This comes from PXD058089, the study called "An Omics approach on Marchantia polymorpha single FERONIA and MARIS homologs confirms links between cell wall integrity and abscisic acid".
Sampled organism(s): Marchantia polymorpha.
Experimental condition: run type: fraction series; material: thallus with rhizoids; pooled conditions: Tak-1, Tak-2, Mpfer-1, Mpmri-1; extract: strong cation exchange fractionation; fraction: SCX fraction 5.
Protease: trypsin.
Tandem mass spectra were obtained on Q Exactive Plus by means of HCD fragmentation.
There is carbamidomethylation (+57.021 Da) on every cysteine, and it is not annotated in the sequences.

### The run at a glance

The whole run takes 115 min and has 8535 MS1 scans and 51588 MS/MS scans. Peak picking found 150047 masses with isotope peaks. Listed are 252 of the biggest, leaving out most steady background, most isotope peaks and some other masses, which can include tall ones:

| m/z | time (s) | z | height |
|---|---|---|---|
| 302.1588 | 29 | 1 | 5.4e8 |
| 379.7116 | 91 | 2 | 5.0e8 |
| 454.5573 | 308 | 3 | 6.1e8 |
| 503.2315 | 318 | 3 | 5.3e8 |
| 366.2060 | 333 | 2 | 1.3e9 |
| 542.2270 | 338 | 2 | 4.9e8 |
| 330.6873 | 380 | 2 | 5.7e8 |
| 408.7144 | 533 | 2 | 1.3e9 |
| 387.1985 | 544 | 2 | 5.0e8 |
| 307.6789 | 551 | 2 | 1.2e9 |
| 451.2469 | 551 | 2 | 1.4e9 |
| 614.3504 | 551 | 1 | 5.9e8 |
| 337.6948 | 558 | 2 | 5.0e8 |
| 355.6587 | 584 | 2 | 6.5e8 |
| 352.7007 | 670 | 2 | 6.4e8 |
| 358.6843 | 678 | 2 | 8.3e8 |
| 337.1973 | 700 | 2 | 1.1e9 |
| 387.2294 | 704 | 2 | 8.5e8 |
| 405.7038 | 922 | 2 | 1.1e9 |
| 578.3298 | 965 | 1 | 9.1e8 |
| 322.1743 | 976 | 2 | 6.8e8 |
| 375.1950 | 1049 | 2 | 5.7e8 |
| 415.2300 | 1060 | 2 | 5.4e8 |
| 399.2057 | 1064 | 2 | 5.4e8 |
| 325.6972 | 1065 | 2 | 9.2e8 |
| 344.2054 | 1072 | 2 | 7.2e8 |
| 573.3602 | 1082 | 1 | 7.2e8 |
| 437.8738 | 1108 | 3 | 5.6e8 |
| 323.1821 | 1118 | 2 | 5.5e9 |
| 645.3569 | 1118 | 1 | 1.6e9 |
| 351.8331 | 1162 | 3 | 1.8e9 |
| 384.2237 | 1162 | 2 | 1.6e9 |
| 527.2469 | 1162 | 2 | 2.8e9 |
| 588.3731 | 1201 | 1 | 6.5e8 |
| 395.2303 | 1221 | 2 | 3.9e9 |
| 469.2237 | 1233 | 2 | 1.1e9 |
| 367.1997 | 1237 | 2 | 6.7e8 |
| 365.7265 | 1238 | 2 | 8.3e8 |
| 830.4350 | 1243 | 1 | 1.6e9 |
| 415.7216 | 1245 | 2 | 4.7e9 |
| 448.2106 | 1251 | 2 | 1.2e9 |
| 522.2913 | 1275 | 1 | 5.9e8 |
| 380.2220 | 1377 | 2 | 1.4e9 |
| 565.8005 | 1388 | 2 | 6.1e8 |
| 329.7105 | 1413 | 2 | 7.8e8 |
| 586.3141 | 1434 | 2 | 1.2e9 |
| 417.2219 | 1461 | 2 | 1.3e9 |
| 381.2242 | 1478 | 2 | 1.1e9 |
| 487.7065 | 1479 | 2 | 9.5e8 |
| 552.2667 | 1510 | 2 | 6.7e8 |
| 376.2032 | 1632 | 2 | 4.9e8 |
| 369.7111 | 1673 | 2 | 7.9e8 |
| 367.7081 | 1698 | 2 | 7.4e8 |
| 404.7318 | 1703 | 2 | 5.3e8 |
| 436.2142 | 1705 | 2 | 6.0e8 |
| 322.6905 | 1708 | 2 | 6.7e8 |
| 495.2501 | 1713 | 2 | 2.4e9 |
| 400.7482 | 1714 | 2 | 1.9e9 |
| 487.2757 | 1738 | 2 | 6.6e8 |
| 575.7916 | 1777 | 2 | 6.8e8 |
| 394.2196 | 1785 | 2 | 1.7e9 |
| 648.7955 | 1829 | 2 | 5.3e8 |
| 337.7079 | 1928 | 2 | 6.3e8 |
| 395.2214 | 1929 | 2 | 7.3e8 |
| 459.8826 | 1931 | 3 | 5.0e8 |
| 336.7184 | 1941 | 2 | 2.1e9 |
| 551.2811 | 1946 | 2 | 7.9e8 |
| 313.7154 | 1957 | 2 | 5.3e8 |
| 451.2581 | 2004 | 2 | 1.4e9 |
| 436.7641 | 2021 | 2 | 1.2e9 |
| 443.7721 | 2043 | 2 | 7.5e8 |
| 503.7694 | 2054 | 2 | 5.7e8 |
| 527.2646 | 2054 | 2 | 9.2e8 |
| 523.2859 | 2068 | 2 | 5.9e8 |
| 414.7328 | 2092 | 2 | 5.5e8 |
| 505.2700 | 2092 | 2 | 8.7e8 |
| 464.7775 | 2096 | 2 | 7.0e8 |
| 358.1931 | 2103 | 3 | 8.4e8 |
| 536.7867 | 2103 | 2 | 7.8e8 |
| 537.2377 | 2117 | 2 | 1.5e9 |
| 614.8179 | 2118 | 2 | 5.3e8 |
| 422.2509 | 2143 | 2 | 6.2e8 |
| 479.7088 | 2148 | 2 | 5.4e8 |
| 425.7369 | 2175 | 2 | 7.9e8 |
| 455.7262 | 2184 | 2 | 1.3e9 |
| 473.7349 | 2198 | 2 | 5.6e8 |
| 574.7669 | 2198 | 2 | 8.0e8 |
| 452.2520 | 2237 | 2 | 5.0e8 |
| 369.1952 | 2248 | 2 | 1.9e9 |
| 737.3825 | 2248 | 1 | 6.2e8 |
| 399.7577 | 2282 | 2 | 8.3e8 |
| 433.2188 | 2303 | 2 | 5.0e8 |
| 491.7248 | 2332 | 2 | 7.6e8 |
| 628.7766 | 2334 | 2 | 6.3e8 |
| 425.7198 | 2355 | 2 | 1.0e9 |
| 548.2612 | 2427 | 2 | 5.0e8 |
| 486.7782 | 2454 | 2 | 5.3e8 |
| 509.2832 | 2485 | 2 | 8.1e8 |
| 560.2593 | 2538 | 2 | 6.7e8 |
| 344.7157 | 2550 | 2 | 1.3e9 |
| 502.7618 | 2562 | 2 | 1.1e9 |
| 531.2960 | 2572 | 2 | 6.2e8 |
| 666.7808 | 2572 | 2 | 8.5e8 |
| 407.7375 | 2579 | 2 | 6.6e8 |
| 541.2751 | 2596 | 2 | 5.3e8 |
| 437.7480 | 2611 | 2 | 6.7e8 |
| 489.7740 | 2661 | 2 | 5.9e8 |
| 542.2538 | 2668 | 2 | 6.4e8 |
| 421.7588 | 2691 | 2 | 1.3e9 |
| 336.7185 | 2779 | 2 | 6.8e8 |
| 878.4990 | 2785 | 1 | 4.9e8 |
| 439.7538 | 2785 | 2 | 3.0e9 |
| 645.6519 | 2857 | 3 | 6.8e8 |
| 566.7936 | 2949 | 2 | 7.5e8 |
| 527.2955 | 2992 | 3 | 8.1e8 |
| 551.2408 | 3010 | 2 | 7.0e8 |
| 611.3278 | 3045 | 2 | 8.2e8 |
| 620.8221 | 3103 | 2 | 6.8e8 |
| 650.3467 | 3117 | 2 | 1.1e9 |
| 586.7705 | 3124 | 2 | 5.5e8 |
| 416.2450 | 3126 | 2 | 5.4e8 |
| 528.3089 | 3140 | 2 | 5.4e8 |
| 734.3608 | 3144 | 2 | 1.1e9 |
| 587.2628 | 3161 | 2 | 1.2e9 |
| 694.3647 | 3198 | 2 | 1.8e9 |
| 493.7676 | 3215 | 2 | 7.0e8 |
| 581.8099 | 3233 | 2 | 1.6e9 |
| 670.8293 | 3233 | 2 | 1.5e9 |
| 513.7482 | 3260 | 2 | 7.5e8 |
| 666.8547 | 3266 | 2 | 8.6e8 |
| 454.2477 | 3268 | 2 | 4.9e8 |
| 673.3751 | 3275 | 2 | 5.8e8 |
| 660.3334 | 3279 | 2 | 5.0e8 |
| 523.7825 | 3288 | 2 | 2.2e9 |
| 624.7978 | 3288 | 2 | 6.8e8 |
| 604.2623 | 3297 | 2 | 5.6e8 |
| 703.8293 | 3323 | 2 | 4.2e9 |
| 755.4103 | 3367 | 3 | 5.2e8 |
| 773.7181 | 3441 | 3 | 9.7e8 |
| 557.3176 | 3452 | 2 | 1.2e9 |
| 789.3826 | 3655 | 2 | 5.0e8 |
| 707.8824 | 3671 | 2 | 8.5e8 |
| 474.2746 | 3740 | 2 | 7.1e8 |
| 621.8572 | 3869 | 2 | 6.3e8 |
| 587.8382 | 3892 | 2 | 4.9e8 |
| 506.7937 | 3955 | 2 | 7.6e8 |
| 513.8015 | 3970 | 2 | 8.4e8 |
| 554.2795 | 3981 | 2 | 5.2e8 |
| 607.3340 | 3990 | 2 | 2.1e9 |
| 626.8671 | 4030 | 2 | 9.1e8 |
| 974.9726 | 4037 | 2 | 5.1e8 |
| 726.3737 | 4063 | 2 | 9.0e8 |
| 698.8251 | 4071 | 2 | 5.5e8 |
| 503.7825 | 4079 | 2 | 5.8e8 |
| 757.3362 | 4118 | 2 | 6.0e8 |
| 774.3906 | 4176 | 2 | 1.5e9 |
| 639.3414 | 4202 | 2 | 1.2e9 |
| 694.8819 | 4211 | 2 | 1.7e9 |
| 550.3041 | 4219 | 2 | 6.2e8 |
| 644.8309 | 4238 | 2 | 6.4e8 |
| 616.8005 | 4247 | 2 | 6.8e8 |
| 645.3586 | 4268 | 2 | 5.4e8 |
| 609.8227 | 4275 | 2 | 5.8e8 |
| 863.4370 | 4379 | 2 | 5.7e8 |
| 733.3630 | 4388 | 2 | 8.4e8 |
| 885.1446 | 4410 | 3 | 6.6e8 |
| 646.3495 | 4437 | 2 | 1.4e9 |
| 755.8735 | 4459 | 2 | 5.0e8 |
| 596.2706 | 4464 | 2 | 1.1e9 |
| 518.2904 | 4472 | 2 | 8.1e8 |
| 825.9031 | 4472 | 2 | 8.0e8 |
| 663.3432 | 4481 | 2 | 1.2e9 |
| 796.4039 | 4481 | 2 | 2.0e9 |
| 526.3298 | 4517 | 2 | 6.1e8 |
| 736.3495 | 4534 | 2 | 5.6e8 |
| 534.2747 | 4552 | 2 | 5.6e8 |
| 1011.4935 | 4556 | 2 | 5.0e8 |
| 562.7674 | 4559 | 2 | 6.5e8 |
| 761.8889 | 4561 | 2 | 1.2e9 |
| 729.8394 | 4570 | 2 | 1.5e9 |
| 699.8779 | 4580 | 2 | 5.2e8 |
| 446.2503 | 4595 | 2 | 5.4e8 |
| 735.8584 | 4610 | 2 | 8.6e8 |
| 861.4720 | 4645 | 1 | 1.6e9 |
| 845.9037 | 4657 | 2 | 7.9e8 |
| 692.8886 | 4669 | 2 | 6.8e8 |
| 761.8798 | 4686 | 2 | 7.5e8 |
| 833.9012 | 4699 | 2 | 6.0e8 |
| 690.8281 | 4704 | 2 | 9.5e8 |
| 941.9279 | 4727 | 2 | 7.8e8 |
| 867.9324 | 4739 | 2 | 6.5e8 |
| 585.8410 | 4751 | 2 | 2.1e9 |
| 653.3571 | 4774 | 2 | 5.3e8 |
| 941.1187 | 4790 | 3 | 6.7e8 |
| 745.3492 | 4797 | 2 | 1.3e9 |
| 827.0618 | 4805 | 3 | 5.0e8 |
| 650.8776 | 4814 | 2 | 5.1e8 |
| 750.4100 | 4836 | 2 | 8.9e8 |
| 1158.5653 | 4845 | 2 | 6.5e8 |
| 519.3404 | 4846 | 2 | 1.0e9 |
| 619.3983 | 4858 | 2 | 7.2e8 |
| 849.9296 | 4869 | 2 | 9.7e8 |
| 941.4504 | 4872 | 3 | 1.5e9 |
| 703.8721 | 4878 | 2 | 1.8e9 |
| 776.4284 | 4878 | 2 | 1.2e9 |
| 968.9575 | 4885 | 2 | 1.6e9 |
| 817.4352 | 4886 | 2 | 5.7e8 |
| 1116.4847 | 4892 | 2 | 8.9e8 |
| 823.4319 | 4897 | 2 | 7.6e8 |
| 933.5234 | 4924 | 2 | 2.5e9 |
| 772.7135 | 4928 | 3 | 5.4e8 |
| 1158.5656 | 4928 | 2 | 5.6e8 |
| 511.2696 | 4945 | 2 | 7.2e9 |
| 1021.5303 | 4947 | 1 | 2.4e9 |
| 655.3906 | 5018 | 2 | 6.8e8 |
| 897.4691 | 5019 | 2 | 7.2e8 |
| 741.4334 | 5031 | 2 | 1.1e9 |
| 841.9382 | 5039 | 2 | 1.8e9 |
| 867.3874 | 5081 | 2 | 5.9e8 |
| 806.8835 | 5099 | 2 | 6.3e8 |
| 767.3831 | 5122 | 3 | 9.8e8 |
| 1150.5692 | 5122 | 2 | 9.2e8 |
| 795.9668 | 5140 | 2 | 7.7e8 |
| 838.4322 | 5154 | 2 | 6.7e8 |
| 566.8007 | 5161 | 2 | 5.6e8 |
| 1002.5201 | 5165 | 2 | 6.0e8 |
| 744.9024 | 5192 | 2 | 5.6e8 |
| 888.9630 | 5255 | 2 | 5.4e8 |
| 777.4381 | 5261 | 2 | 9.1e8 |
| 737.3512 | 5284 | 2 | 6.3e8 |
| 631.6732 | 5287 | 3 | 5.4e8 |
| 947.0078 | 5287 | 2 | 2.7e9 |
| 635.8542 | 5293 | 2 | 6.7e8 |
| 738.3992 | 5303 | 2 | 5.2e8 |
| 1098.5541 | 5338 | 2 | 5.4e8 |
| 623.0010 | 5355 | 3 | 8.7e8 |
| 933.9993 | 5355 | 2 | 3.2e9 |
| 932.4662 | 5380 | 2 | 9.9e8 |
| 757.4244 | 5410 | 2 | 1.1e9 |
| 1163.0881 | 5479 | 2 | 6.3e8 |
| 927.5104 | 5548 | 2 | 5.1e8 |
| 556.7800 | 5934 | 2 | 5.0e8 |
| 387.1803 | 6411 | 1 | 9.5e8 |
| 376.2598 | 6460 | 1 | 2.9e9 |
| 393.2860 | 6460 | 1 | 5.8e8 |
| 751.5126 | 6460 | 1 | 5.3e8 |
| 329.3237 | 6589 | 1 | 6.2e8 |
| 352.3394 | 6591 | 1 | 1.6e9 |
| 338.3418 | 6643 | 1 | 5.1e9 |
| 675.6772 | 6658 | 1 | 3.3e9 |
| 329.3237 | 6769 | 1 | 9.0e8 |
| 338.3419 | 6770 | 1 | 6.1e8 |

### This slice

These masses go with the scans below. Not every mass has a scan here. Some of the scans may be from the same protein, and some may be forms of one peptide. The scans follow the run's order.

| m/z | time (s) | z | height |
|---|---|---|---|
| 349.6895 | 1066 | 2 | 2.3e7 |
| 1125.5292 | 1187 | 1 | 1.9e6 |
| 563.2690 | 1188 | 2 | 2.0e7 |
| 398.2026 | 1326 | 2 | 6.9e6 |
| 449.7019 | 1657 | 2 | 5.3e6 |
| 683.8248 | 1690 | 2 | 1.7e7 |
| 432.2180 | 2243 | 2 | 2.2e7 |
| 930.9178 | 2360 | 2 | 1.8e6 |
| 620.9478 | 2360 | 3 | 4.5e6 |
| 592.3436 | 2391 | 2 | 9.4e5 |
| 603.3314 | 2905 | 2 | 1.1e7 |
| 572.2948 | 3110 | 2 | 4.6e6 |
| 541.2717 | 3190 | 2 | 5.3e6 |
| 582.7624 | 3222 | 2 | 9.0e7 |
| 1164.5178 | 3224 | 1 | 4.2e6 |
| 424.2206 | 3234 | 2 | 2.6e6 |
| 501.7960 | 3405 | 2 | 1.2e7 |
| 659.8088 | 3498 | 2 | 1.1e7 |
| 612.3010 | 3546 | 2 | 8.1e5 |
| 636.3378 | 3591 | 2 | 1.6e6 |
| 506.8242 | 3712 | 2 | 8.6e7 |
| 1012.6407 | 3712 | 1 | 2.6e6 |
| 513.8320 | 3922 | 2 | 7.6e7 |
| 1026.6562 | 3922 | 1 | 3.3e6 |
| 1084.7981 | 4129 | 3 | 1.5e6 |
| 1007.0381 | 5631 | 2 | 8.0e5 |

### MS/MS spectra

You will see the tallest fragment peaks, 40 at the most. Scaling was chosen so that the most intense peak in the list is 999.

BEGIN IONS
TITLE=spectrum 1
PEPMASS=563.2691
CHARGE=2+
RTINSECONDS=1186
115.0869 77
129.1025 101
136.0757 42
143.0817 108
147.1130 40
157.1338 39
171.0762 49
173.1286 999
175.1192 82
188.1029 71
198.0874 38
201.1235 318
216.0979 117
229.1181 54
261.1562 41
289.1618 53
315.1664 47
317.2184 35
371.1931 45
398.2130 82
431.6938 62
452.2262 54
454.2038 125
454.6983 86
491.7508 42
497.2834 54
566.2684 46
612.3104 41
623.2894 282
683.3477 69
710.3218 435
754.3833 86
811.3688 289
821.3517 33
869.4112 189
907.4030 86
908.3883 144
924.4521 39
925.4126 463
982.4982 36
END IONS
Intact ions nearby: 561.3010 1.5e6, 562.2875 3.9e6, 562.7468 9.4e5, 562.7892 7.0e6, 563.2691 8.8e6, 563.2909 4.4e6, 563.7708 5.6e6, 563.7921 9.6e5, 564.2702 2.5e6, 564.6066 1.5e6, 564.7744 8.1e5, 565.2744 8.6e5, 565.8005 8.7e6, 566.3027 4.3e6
ID: SLNTSGNYNR (high, 99%)
Source protein: 4-hydroxy-3-methylbut-2-enyl diphosphate reductase (AXG93_4874s1370, A0A176WHG2)
Peak annotations:
136.0757: imm. Y
173.1286: a2
175.1192: y1
188.1029: internal-NT-28
198.0874: internal-NT-18
201.1235: b2
216.0979: internal-NT
289.1618: y2
315.1664: b3
452.2262: y3
454.2038: y8-18^2
454.6983: y8-17^2
566.2684: y4
623.2894: y5
710.3218: y6
811.3688: y7
907.4030: y8-18
908.3883: y8-17
925.4126: y8
Another precursor seems to contribute: AAIDAADVHNK (2+), giving b2 143.0817, y1 147.1130, y2 261.1562, b4 371.1931, y3 398.2130, y4 497.2834, y5 612.3104, y6 683.3477, y7 754.3833, y8 869.4112, y9 982.4982

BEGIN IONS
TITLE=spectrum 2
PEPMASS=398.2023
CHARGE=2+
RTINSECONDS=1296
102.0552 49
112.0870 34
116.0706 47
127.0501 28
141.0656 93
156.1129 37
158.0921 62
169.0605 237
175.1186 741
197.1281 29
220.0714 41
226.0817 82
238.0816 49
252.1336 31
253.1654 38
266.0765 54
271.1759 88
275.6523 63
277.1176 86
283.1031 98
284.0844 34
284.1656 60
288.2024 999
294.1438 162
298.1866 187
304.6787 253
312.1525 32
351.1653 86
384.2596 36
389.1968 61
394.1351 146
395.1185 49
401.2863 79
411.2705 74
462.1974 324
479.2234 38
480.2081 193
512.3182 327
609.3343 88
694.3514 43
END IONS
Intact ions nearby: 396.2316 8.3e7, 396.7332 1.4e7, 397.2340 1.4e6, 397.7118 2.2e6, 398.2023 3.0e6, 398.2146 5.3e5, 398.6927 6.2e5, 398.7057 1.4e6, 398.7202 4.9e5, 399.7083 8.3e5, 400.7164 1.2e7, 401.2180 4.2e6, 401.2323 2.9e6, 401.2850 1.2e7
ID: ADSTVFR (very low, 30%)
Source protein: HECT-type E3 ubiquitin transferase (AXG93_4625s1040, A0A176VT18), if the peptide is right
Peak annotations:
112.0870: imm. R-17
158.0921: y1-17
169.0605: b2-18
175.1186: y1
389.1968: p-18^2
609.3343: y5

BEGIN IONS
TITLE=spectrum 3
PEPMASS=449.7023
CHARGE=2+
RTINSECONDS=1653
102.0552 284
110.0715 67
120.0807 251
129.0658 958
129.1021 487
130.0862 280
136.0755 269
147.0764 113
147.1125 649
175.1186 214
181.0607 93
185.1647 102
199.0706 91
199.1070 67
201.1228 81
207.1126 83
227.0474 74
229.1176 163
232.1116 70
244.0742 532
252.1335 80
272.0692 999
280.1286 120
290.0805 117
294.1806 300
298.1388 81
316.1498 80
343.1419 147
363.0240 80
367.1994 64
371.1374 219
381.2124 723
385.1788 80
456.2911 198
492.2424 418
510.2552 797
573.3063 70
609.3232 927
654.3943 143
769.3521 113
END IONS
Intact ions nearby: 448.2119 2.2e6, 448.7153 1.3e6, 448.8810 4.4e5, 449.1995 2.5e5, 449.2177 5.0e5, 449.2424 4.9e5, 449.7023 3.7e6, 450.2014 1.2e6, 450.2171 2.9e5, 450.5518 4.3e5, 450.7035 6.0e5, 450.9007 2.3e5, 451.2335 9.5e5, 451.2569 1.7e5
ID: ECVESFK (high, 99%)
Source protein: NAD-dependent epimerase/dehydratase domain-containing protein (AXG93_2772s1030, A0A176WGH7)
Peak annotations:
102.0552: a1
120.0807: imm. F
129.1021: y1-18
130.0862: y1-17
147.1125: y1
201.1228: internal-VE-28
229.1176: internal-VE
272.0692: b2-18
290.0805: b2
294.1806: y2
298.1388: internal-VES-18
316.1498: internal-VES
371.1374: b3-18
381.2124: y3
385.1788: y6^2
492.2424: y4-18
510.2552: y4
609.3232: y5
769.3521: y6

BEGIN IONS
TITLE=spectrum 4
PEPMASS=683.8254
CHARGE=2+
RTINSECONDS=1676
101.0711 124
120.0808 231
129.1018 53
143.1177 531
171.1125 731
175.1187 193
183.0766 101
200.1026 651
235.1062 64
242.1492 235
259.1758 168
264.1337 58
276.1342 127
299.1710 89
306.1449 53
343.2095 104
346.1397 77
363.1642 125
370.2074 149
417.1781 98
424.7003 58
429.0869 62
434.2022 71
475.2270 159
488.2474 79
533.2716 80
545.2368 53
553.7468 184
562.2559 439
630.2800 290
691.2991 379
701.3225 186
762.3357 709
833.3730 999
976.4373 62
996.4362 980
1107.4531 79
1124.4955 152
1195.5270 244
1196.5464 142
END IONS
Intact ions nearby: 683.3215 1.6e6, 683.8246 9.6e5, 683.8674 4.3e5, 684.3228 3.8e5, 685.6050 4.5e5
ID: unidentified

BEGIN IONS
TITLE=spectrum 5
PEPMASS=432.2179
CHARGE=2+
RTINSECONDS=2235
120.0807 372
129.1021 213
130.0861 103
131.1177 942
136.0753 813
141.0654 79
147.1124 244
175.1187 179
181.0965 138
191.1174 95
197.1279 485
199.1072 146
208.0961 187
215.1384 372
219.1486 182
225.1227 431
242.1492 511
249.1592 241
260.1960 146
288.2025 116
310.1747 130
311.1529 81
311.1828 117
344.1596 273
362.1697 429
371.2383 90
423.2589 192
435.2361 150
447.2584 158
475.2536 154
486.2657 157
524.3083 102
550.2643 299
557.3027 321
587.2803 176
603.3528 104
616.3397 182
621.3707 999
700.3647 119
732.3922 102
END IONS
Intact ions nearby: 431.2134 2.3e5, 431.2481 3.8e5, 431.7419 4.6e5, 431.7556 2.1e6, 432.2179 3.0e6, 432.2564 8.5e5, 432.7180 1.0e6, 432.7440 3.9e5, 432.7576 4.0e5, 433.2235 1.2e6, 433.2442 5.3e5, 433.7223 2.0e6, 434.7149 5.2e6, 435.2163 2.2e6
ID: ELADM[+15.9949]LR (medium, 80%); else ELADM[+15.9949]IR (very low, 20%)
I/L variants: identical fragment masses.
Source protein: NAD-dependent epimerase/dehydratase domain-containing protein (AXG93_2772s1030, A0A176WGH7)
Peak annotations (best match):
175.1187: y1
215.1384: a2
225.1227: b2-18
288.2025: y2
311.1529: y5^2
371.2383: y3-64
435.2361: y3
486.2657: y4-64
550.2643: y4
557.3027: y5-64

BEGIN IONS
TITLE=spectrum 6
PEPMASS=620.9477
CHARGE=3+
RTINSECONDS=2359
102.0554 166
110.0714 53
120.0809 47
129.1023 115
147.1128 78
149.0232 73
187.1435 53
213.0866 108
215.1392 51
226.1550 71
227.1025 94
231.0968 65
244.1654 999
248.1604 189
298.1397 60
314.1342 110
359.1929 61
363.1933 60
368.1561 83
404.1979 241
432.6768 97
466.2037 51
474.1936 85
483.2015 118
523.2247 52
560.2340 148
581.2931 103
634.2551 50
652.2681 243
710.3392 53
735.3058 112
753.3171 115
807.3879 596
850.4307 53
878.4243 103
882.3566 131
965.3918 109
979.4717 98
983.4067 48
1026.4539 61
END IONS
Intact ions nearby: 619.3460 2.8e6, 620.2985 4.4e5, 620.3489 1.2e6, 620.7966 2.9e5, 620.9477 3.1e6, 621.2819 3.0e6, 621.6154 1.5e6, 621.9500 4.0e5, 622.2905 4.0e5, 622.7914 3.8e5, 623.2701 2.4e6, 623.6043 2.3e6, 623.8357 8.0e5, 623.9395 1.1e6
ID: HSGPSGETETAPEAFDTK (high, 99%)
Source protein: 4-hydroxy-3-methylbut-2-enyl diphosphate reductase (AXG93_4874s1370, A0A176WHG2)
Peak annotations:
102.0554: imm. E
110.0714: imm. H
120.0809: imm. F
129.1023: y1-18
147.1128: y1
213.0866: internal-ET-18
227.1025: internal-PE
231.0968: internal-ET
248.1604: y2
298.1397: internal-APE
368.1561: b8-18^2
404.1979: y7^2
432.6768: b9-18^2
466.2037: b5
483.2015: b10-18^2
523.2247: b6
560.2340: internal-PEAFD
581.2931: y5
634.2551: b7-18
652.2681: b7
710.3392: y6
735.3058: b8-18
753.3171: b8
807.3879: y7
878.4243: y8
882.3566: b9
965.3918: b10-18
979.4717: y9
983.4067: b10

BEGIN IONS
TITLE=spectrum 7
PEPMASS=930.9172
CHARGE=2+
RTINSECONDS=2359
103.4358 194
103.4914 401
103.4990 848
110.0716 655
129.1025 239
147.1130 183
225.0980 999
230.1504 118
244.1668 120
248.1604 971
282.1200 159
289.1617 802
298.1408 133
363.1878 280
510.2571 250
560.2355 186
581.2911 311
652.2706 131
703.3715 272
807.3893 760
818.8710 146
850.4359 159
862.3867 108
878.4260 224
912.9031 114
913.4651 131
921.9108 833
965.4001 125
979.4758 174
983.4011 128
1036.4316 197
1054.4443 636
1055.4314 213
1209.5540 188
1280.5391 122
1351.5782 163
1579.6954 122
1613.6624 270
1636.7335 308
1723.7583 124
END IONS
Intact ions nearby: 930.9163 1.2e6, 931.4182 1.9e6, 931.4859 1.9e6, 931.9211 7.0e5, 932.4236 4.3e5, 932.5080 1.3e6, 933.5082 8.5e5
The same neutral mass as scan 6, in a different charge state and at about the same time. Shared peaks include that scan's b7, b10, y1, y2, y5, y7, y8 and y9.
ID: HSGPSGETETAPEAFDTK (high, 99%)
Source protein: 4-hydroxy-3-methylbut-2-enyl diphosphate reductase (AXG93_4874s1370, A0A176WHG2)
Peak annotations:
110.0716: imm. H
129.1025: y1-18
147.1130: y1
225.0980: b2
230.1504: y2-18
248.1604: y2
282.1200: b3
298.1408: internal-APE
363.1878: y3
510.2571: y4
560.2355: internal-PEAFD
581.2911: y5
652.2706: b7
807.3893: y7
818.8710: y16^2
862.3867: y17^2
878.4260: y8
921.9108: p-18^2
965.4001: b10-18
979.4758: y9
983.4011: b10
1036.4316: b11-18
1054.4443: b11
1209.5540: y11
1280.5391: b13
1351.5782: b14
1613.6624: b16
1636.7335: y16
1723.7583: y17

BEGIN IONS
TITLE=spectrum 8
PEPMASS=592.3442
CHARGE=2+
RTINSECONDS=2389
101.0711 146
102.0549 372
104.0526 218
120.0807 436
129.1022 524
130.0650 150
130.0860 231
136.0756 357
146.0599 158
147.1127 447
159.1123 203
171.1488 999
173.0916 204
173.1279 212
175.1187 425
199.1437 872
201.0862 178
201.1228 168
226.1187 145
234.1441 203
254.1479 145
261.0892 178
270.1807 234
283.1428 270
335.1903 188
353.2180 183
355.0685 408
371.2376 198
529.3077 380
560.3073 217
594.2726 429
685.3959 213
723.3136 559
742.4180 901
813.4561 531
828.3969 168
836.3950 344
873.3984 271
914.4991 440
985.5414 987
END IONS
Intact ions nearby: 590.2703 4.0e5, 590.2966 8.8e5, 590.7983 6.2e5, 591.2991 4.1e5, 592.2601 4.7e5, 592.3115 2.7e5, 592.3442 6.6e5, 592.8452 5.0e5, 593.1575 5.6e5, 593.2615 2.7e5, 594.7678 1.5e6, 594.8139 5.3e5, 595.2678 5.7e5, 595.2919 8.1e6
ID: VVATAGGVGTPVR (high, 99%)
Source protein: NmrA-like domain-containing protein (AXG93_2139s1110, A0A176WK64)
Peak annotations:
171.1488: a2
173.0916: internal-AT
175.1187: y1
199.1437: b2
270.1807: b3
353.2180: b4-18
371.2376: y3
529.3077: y5
685.3959: y7
742.4180: y8
914.4991: y10
985.5414: y11

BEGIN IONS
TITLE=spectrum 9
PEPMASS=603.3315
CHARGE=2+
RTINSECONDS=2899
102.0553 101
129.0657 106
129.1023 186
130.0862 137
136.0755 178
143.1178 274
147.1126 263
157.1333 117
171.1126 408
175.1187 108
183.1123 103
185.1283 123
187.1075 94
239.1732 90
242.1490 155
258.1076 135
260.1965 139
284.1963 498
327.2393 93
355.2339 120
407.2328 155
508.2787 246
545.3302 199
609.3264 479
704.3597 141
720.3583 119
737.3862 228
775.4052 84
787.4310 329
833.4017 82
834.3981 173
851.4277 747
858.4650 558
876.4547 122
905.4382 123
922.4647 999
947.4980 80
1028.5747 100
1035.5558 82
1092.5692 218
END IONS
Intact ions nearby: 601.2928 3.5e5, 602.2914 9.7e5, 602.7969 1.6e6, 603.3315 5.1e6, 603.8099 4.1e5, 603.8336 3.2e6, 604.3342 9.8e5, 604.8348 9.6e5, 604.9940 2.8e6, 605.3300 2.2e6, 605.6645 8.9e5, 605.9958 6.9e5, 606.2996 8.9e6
ID: LGIANQTTM[+15.9949]LK (high, 99%)
Source protein: 4-hydroxy-3-methylbut-2-enyl diphosphate reductase (AXG93_4874s1370, A0A176WHG2)
Peak annotations:
129.1023: y1-18
130.0862: y1-17
143.1178: a2
147.1126: y1
157.1333: internal-IA-28
171.1126: b2
185.1283: internal-IA
242.1490: internal-GIA
260.1965: y2
284.1963: b3
327.2393: a4
355.2339: b4
407.2328: y3
508.2787: y4
545.3302: y5-64
609.3264: y5
720.3583: y6-17
737.3862: y6
787.4310: y7-64
834.3981: y7-17
851.4277: y7
858.4650: y8-64
905.4382: y8-17
922.4647: y8
1028.5747: y10-64
1035.5558: y9
1092.5692: y10

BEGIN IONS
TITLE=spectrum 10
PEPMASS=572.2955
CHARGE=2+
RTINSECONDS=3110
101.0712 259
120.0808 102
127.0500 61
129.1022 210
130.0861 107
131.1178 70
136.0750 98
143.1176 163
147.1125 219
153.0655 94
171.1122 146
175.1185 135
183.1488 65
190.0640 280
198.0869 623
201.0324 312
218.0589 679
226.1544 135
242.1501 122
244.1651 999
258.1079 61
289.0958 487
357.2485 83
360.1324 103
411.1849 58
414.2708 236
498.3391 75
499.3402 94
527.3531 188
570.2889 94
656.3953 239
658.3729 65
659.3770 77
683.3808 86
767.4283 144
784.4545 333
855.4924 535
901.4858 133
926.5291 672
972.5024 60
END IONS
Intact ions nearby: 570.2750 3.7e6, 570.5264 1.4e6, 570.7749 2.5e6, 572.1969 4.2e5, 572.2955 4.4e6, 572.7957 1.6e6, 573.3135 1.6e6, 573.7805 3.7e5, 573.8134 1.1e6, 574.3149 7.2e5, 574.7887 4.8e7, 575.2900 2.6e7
ID: GCAAQELGLPK (high, 99%)
Source protein: CCHC-type domain-containing protein (AXG93_2415s1580, A0A176VXF6)
Peak annotations:
101.0712: imm. Q
129.1022: y1-18
130.0861: y1-17
143.1176: internal-LG-28
147.1125: y1
171.1122: internal-LG
190.0640: a2
218.0589: b2
226.1544: y2-18
244.1651: y2
258.1079: internal-QE
289.0958: b3
357.2485: y3
360.1324: b4
414.2708: y4
527.3531: y5
656.3953: y6
767.4283: y7-17
784.4545: y7
855.4924: y8
926.5291: y9

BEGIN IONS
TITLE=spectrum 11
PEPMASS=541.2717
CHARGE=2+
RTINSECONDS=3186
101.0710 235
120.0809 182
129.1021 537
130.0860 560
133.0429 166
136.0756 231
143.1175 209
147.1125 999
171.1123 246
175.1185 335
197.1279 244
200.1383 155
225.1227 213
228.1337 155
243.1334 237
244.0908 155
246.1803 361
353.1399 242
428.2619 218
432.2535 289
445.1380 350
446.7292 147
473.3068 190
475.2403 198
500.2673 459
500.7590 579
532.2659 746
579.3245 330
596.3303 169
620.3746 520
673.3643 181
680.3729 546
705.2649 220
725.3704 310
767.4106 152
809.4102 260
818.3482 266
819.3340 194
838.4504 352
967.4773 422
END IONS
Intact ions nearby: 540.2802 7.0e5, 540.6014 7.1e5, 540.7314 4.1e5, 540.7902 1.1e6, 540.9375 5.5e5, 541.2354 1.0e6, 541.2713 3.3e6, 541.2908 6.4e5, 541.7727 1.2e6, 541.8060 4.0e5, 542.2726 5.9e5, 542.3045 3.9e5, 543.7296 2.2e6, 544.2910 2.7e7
ID: QDAM[+15.9949]FNLVK (high, 99%)
Source protein: 4-hydroxy-3-methylbut-2-enyl diphosphate reductase (AXG93_4874s1370, A0A176WHG2)
Peak annotations:
101.0710: a1
120.0809: imm. F
129.1021: y1-18
130.0860: y1-17
147.1125: y1
200.1383: internal-NL-28
228.1337: internal-NL
244.0908: b2
246.1803: y2
445.1380: b4-17
473.3068: y4
532.2659: p-18^2
620.3746: y5
705.2649: b6-18
767.4106: y6
818.3482: b7-18
819.3340: b7-17
838.4504: y7

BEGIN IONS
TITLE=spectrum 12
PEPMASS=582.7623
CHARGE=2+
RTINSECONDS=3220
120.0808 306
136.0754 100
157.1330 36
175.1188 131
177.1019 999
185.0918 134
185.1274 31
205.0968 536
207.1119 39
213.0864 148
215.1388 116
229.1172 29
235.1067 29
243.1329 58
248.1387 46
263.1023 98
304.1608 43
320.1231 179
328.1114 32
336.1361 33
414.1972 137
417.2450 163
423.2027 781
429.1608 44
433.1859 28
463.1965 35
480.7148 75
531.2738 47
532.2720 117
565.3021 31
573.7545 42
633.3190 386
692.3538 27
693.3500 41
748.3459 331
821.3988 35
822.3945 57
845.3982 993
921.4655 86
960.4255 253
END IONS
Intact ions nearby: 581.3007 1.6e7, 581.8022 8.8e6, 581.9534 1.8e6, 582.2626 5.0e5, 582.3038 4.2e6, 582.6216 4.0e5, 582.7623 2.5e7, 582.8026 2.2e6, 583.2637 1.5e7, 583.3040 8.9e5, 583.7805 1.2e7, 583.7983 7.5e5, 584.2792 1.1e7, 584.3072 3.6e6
ID: GFDPDTDLER (high, 99%)
Source protein: 4-hydroxy-3-methylbut-2-enyl diphosphate reductase (AXG93_4874s1370, A0A176WHG2)
Peak annotations:
120.0808: imm. F
175.1188: y1
177.1019: a2
185.0918: internal-DP-28
205.0968: b2
213.0864: internal-DP
215.1388: internal-LE-28
229.1172: internal-DL
235.1067: internal-FD-28
243.1329: internal-LE
263.1023: internal-FD
304.1608: y2
320.1231: b3
328.1114: internal-DPD
414.1972: y7-18^2
417.2450: y3
423.2027: y7^2
429.1608: internal-DPDT
480.7148: y8^2
532.2720: y4
573.7545: p-18^2
633.3190: y5
748.3459: y6
845.3982: y7
960.4255: y8

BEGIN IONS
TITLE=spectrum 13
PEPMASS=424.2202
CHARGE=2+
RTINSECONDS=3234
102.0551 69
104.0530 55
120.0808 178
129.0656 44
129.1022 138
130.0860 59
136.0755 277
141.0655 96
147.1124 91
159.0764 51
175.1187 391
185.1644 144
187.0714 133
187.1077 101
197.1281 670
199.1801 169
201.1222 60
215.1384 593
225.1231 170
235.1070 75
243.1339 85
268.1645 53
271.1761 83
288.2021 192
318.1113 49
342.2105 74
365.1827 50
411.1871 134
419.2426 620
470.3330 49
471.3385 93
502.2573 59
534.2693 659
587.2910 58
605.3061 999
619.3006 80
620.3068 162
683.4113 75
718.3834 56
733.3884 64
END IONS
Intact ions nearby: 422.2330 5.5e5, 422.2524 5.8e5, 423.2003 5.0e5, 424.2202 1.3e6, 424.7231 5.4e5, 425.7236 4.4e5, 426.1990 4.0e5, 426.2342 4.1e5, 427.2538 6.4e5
ID: ELADMLR (medium, 80%); else ELADMIR (very low, 20%)
I/L variants: identical fragment masses.
Source protein: NAD-dependent epimerase/dehydratase domain-containing protein (AXG93_2772s1030, A0A176WGH7)
Peak annotations (best match):
102.0551: a1
104.0530: imm. M
159.0764: internal-AD-28
175.1187: y1
187.0714: internal-AD
215.1384: a2
225.1231: b2-18
243.1339: b2
271.1761: y2-17
288.2021: y2
318.1113: internal-ADM
411.1871: b4-18
419.2426: y3
534.2693: y4
587.2910: y5-18
605.3061: y5
718.3834: y6

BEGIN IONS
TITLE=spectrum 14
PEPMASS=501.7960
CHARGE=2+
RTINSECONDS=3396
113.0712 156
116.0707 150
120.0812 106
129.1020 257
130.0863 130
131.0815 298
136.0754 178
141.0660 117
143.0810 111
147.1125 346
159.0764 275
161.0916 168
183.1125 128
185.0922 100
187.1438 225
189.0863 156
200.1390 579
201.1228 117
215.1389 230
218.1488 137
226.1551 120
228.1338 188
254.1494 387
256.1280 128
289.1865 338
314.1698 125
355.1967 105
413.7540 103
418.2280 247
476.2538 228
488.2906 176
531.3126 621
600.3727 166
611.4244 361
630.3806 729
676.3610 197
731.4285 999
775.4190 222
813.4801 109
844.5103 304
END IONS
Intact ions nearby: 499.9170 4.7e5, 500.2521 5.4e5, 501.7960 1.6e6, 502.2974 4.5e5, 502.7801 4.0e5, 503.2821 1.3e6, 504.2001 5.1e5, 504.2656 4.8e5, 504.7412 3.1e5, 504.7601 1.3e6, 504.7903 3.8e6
ID: GTLTVLEAAK (high, 99%)
Source protein: NAD-dependent epimerase/dehydratase domain-containing protein (AXG93_2772s1030, A0A176WGH7)
Peak annotations:
129.1020: y1-18
130.0863: y1-17
131.0815: a2
141.0660: b2-18
143.0810: internal-AA
147.1125: y1
159.0764: b2
187.1438: internal-TL-28
200.1390: y2-18
201.1228: y2-17
215.1389: internal-TL
218.1488: y2
254.1494: b3-18
289.1865: y3
314.1698: internal-LEA
355.1967: b4-18
413.7540: y8-18^2
418.2280: y4
531.3126: y5
630.3806: y6
731.4285: y7
844.5103: y8

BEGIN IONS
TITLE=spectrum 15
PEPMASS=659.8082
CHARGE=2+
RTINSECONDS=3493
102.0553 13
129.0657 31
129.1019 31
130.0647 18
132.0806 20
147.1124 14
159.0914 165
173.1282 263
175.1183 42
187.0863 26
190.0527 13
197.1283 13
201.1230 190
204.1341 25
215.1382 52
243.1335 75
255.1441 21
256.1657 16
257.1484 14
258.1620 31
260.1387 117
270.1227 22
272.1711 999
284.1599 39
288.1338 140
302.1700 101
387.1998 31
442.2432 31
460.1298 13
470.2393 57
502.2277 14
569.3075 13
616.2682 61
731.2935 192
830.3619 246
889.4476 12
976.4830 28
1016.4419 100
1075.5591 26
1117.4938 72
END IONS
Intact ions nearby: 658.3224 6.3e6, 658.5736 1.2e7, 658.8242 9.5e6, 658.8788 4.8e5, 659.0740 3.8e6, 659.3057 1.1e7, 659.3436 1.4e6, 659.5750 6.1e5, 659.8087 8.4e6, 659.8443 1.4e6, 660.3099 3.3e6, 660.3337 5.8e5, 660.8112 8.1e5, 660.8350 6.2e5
ID: unassigned
Several fragments fit a peptide of similar m/z: SLTWVDNDDPR (2+), giving y1 175.1183, b2 201.1230, y2 272.1711, b3 302.1700, y3 387.1998, y4 502.2277, y5 616.2682, y6 731.2935, y7 830.3619, y8 1016.4419, y9 1117.4938

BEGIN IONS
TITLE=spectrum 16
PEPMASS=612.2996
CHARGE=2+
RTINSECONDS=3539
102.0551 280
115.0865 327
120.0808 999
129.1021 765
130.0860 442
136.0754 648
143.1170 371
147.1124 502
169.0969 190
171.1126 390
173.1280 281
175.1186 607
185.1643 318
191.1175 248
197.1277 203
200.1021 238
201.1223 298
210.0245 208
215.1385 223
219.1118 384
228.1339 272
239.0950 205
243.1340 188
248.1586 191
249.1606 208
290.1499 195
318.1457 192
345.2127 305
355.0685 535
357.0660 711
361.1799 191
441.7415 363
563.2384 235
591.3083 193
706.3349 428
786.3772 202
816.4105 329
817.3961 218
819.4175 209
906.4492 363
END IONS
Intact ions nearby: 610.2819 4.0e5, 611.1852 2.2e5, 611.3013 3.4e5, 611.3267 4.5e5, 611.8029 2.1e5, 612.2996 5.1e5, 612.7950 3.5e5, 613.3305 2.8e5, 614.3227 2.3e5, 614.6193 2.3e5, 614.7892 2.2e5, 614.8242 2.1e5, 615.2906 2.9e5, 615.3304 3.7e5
ID: LGM[+15.9949]SLDDLTSR (high, 99%)
Source protein: CCHC-type domain-containing protein (AXG93_2415s1580, A0A176VXF6)
Peak annotations:
143.1170: a2
171.1126: b2
175.1186: y1
290.1499: a3
318.1457: b3
591.3083: y5
706.3349: y6
819.4175: y7
906.4492: y8

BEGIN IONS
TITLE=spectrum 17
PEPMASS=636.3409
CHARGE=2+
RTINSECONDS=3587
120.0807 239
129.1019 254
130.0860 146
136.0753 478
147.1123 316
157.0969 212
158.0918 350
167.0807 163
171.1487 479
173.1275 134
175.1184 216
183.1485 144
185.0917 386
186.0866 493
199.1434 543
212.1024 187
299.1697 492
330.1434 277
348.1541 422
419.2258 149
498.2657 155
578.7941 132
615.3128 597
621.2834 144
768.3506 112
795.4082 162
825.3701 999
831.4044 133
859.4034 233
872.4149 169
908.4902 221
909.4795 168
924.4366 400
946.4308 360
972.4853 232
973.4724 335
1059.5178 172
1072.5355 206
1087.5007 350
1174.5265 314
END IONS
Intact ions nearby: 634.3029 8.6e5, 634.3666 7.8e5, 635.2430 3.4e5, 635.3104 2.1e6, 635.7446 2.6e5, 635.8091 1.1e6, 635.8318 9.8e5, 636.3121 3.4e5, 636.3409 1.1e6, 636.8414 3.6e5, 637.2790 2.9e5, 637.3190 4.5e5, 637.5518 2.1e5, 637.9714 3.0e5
ID: VVVTSSVSAM[+15.9949]FK as its M+1 isotope (fairly high, 85%)
Source protein: NAD-dependent epimerase/dehydratase domain-containing protein (AXG93_2772s1030, A0A176WGH7)
Peak annotations:
120.0807: imm. F
129.1019: y1-18
130.0860: y1-17
147.1123: y1
171.1487: a2
199.1434: b2
768.3506: y7-17
872.4149: y8
1072.5355: y10

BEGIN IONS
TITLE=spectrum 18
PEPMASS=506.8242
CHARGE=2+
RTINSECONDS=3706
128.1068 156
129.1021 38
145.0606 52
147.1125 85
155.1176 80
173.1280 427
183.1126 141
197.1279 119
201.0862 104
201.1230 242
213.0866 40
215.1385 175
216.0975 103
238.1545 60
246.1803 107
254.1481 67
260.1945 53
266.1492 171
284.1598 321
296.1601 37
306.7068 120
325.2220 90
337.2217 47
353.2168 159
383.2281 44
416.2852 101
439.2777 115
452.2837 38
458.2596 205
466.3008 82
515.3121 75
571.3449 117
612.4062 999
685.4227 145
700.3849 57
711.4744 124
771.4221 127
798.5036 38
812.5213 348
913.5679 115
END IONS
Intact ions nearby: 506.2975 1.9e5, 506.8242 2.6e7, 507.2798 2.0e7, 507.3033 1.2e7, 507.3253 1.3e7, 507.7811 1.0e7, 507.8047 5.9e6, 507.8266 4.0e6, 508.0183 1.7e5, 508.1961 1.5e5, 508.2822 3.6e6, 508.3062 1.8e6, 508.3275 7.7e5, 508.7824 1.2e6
ID: VTTVPVGVLK (high, 99%)
Source protein: NmrA-like domain-containing protein (AXG93_2139s1110, A0A176WK64)
Peak annotations:
129.1021: y1-18
147.1125: y1
173.1280: a2
183.1126: b2-18
197.1279: internal-VP
201.1230: b2
254.1481: internal-PVG
260.1945: y2
284.1598: b3-18
306.7068: y6^2
353.2168: internal-VPVG
383.2281: b4-18
416.2852: y4
466.3008: internal-PVGVL
612.4062: y6
711.4744: y7
812.5213: y8
913.5679: y9
Another precursor seems to contribute: ELAELPDVK (2+), giving y2 246.1803, y4 458.2596, y5 571.3449, y6 700.3849, y7 771.4221

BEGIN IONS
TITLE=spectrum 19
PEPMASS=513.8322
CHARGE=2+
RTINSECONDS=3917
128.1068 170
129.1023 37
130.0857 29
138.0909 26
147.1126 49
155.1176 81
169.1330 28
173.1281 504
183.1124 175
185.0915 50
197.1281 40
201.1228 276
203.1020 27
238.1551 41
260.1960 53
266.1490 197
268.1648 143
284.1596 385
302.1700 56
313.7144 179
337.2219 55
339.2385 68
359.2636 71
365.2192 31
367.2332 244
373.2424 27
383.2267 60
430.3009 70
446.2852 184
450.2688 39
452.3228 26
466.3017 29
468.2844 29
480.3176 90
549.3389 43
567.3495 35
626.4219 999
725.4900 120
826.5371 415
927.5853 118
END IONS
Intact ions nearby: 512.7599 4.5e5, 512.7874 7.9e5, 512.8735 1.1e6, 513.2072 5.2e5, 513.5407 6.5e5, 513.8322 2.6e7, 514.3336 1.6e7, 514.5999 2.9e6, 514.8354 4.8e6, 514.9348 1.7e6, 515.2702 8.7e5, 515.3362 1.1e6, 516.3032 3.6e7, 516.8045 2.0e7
ID: VTTVPVAVLK (high, 99%)
Source protein: a variant or close relative of NmrA-like domain-containing protein (AXG93_2139s1110, A0A176WK64)
Peak annotations:
129.1023: y1-18
130.0857: y1-17
147.1126: y1
169.1330: internal-VP-28
173.1281: a2
183.1124: b2-18
185.0915: internal-TT-18
197.1281: internal-VP
201.1228: b2
203.1020: internal-TT
260.1960: y2
268.1648: internal-PVA
284.1596: b3-18
302.1700: b3
313.7144: y6^2
359.2636: y3
367.2332: internal-VPVA
383.2267: b4-18
430.3009: y4
480.3176: internal-PVAVL
626.4219: y6
725.4900: y7
826.5371: y8
927.5853: y9

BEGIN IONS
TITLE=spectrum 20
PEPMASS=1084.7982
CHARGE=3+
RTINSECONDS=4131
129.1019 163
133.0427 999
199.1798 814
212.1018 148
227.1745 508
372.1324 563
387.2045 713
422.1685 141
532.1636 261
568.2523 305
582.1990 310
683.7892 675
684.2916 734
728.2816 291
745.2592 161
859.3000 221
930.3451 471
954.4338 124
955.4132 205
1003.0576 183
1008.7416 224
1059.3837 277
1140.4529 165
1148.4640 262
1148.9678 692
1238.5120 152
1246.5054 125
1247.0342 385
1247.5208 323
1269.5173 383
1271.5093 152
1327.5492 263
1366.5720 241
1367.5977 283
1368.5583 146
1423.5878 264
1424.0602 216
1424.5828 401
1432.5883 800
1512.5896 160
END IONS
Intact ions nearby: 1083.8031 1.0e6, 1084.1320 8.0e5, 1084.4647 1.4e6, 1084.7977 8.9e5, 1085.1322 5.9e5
ID: IICPNCPVPEKCEDN[+0.9840]GPPLEANYCCDK as its M+2 isotope (fairly high, 85%)
Source protein: NAD-dependent epimerase/dehydratase domain-containing protein (AXG93_2772s1030, A0A176WGH7)
Peak annotations:
129.1019: y1-18
133.0427: imm. C(cam)
199.1798: a2
212.1018: internal-PN
227.1745: b2
372.1324: internal-CPN
387.2045: b3
422.1685: y3
532.1636: internal-CPNC
568.2523: internal-PNCPV
582.1990: y4
683.7892: y11^2
684.2916: y11^2 13C
745.2592: y5
859.3000: y6
930.3451: y7
1059.3837: y8
1140.4529: y19-17^2
1148.9678: y19^2
1238.5120: y21-17^2
1247.0342: y21^2
1269.5173: y10
1366.5720: y11
1423.5878: y12
1424.0602: y24-17^2
1424.5828: y12 13C
1432.5883: y24^2
1512.5896: y25^2

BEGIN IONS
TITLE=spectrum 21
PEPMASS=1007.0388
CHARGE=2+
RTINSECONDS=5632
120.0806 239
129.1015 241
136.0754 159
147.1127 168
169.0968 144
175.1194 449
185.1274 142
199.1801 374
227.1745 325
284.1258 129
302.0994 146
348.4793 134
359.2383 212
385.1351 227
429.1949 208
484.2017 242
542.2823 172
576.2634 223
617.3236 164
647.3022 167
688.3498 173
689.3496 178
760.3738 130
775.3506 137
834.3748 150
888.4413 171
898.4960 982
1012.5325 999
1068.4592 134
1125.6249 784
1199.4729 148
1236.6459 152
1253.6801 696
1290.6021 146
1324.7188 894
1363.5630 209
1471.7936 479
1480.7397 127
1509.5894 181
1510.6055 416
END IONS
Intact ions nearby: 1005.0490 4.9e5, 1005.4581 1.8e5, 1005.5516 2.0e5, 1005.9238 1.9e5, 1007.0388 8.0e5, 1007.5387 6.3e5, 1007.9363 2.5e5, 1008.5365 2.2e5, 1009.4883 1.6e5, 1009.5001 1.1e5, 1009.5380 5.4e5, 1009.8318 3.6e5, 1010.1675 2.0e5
ID: IIEDAFAQLNPLAEEALR (high, 99%)
Source protein: HECT-type E3 ubiquitin transferase (AXG93_4625s1040, A0A176VT18)
Peak annotations:
120.0806: imm. F
175.1194: y1
185.1274: internal-LA
199.1801: a2
227.1745: b2
359.2383: y3
429.1949: internal-IEDA
542.2823: b5
617.3236: y5
688.3498: y6
689.3496: b6
760.3738: b7
888.4413: b8
898.4960: y8
1012.5325: y9
1125.6249: y10
1236.6459: y11-17
1253.6801: y11
1324.7188: y12
1471.7936: y13

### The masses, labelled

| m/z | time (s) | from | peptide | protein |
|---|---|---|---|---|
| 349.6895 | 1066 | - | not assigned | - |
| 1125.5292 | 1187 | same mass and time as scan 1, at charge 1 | SLNTSGNYNR | 4-hydroxy-3-methylbut-2-enyl diphosphate reductase (A0A176WHG2) |
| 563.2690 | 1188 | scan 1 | SLNTSGNYNR | 4-hydroxy-3-methylbut-2-enyl diphosphate reductase (A0A176WHG2) |
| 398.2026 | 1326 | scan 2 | ADSTVFR (only a guess) | HECT-type E3 ubiquitin transferase (A0A176VT18), if the peptide is right |
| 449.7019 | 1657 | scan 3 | ECVESFK | NAD-dependent epimerase/dehydratase domain-containing protein (A0A176WGH7) |
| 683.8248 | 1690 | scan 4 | not assigned | - |
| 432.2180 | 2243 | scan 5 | ELADM[+15.9949]LR (I or L uncertain) | NAD-dependent epimerase/dehydratase domain-containing protein (A0A176WGH7) |
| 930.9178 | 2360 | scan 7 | HSGPSGETETAPEAFDTK | 4-hydroxy-3-methylbut-2-enyl diphosphate reductase (A0A176WHG2) |
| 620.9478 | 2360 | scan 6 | HSGPSGETETAPEAFDTK | 4-hydroxy-3-methylbut-2-enyl diphosphate reductase (A0A176WHG2) |
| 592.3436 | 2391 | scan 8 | VVATAGGVGTPVR | NmrA-like domain-containing protein (A0A176WK64) |
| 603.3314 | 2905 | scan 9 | LGIANQTTM[+15.9949]LK | 4-hydroxy-3-methylbut-2-enyl diphosphate reductase (A0A176WHG2) |
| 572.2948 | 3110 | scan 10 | GCAAQELGLPK | CCHC-type domain-containing protein (A0A176VXF6) |
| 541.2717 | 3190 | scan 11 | QDAM[+15.9949]FNLVK | 4-hydroxy-3-methylbut-2-enyl diphosphate reductase (A0A176WHG2) |
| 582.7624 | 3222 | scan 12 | GFDPDTDLER | 4-hydroxy-3-methylbut-2-enyl diphosphate reductase (A0A176WHG2) |
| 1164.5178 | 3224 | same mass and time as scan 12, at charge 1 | GFDPDTDLER | 4-hydroxy-3-methylbut-2-enyl diphosphate reductase (A0A176WHG2) |
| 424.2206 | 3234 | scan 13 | ELADMLR (I or L uncertain) | NAD-dependent epimerase/dehydratase domain-containing protein (A0A176WGH7) |
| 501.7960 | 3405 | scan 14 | GTLTVLEAAK | NAD-dependent epimerase/dehydratase domain-containing protein (A0A176WGH7) |
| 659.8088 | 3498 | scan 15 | not assigned | - |
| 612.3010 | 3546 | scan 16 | LGM[+15.9949]SLDDLTSR | CCHC-type domain-containing protein (A0A176VXF6) |
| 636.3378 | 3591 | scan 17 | VVVTSSVSAM[+15.9949]FK as its M+1 isotope | NAD-dependent epimerase/dehydratase domain-containing protein (A0A176WGH7) |
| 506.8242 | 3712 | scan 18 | VTTVPVGVLK | NmrA-like domain-containing protein (A0A176WK64) |
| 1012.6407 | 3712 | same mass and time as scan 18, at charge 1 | VTTVPVGVLK | NmrA-like domain-containing protein (A0A176WK64) |
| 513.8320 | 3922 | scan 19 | VTTVPVAVLK | a variant or close relative of NmrA-like domain-containing protein (A0A176WK64) |
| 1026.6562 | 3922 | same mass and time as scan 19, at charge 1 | VTTVPVAVLK | a variant or close relative of NmrA-like domain-containing protein (A0A176WK64) |
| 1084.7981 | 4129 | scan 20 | IICPNCPVPEKCEDN[+0.9840]GPPLEANYCCDK as its M+2 isotope | NAD-dependent epimerase/dehydratase domain-containing protein (A0A176WGH7) |
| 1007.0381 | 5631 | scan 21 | IIEDAFAQLNPLAEEALR | HECT-type E3 ubiquitin transferase (A0A176VT18) |

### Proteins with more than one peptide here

- Scans 1, 6, 7, 9, 11 and 12: 5 peptides of 4-hydroxy-3-methylbut-2-enyl diphosphate reductase (AXG93_4874s1370, A0A176WHG2). These scans cover residues 58-75, 80-89, 311-331 and 372-380 of its 485 residues.
- Scans 3, 5, 13, 14, 17 and 20: 5 peptides of NAD-dependent epimerase/dehydratase domain-containing protein (AXG93_2772s1030, A0A176WGH7). These scans cover residues 105-114, 122-133, 261-294 and 311-317 of its 324 residues.
- Scans 8, 18 and 19: 3 peptides of NmrA-like domain-containing protein (AXG93_2139s1110, A0A176WK64) or of its close relatives.
- Scans 10 and 16: 2 peptides of CCHC-type domain-containing protein (AXG93_2415s1580, A0A176VXF6). These scans cover residues 11-21 and 134-144 of its 265 residues.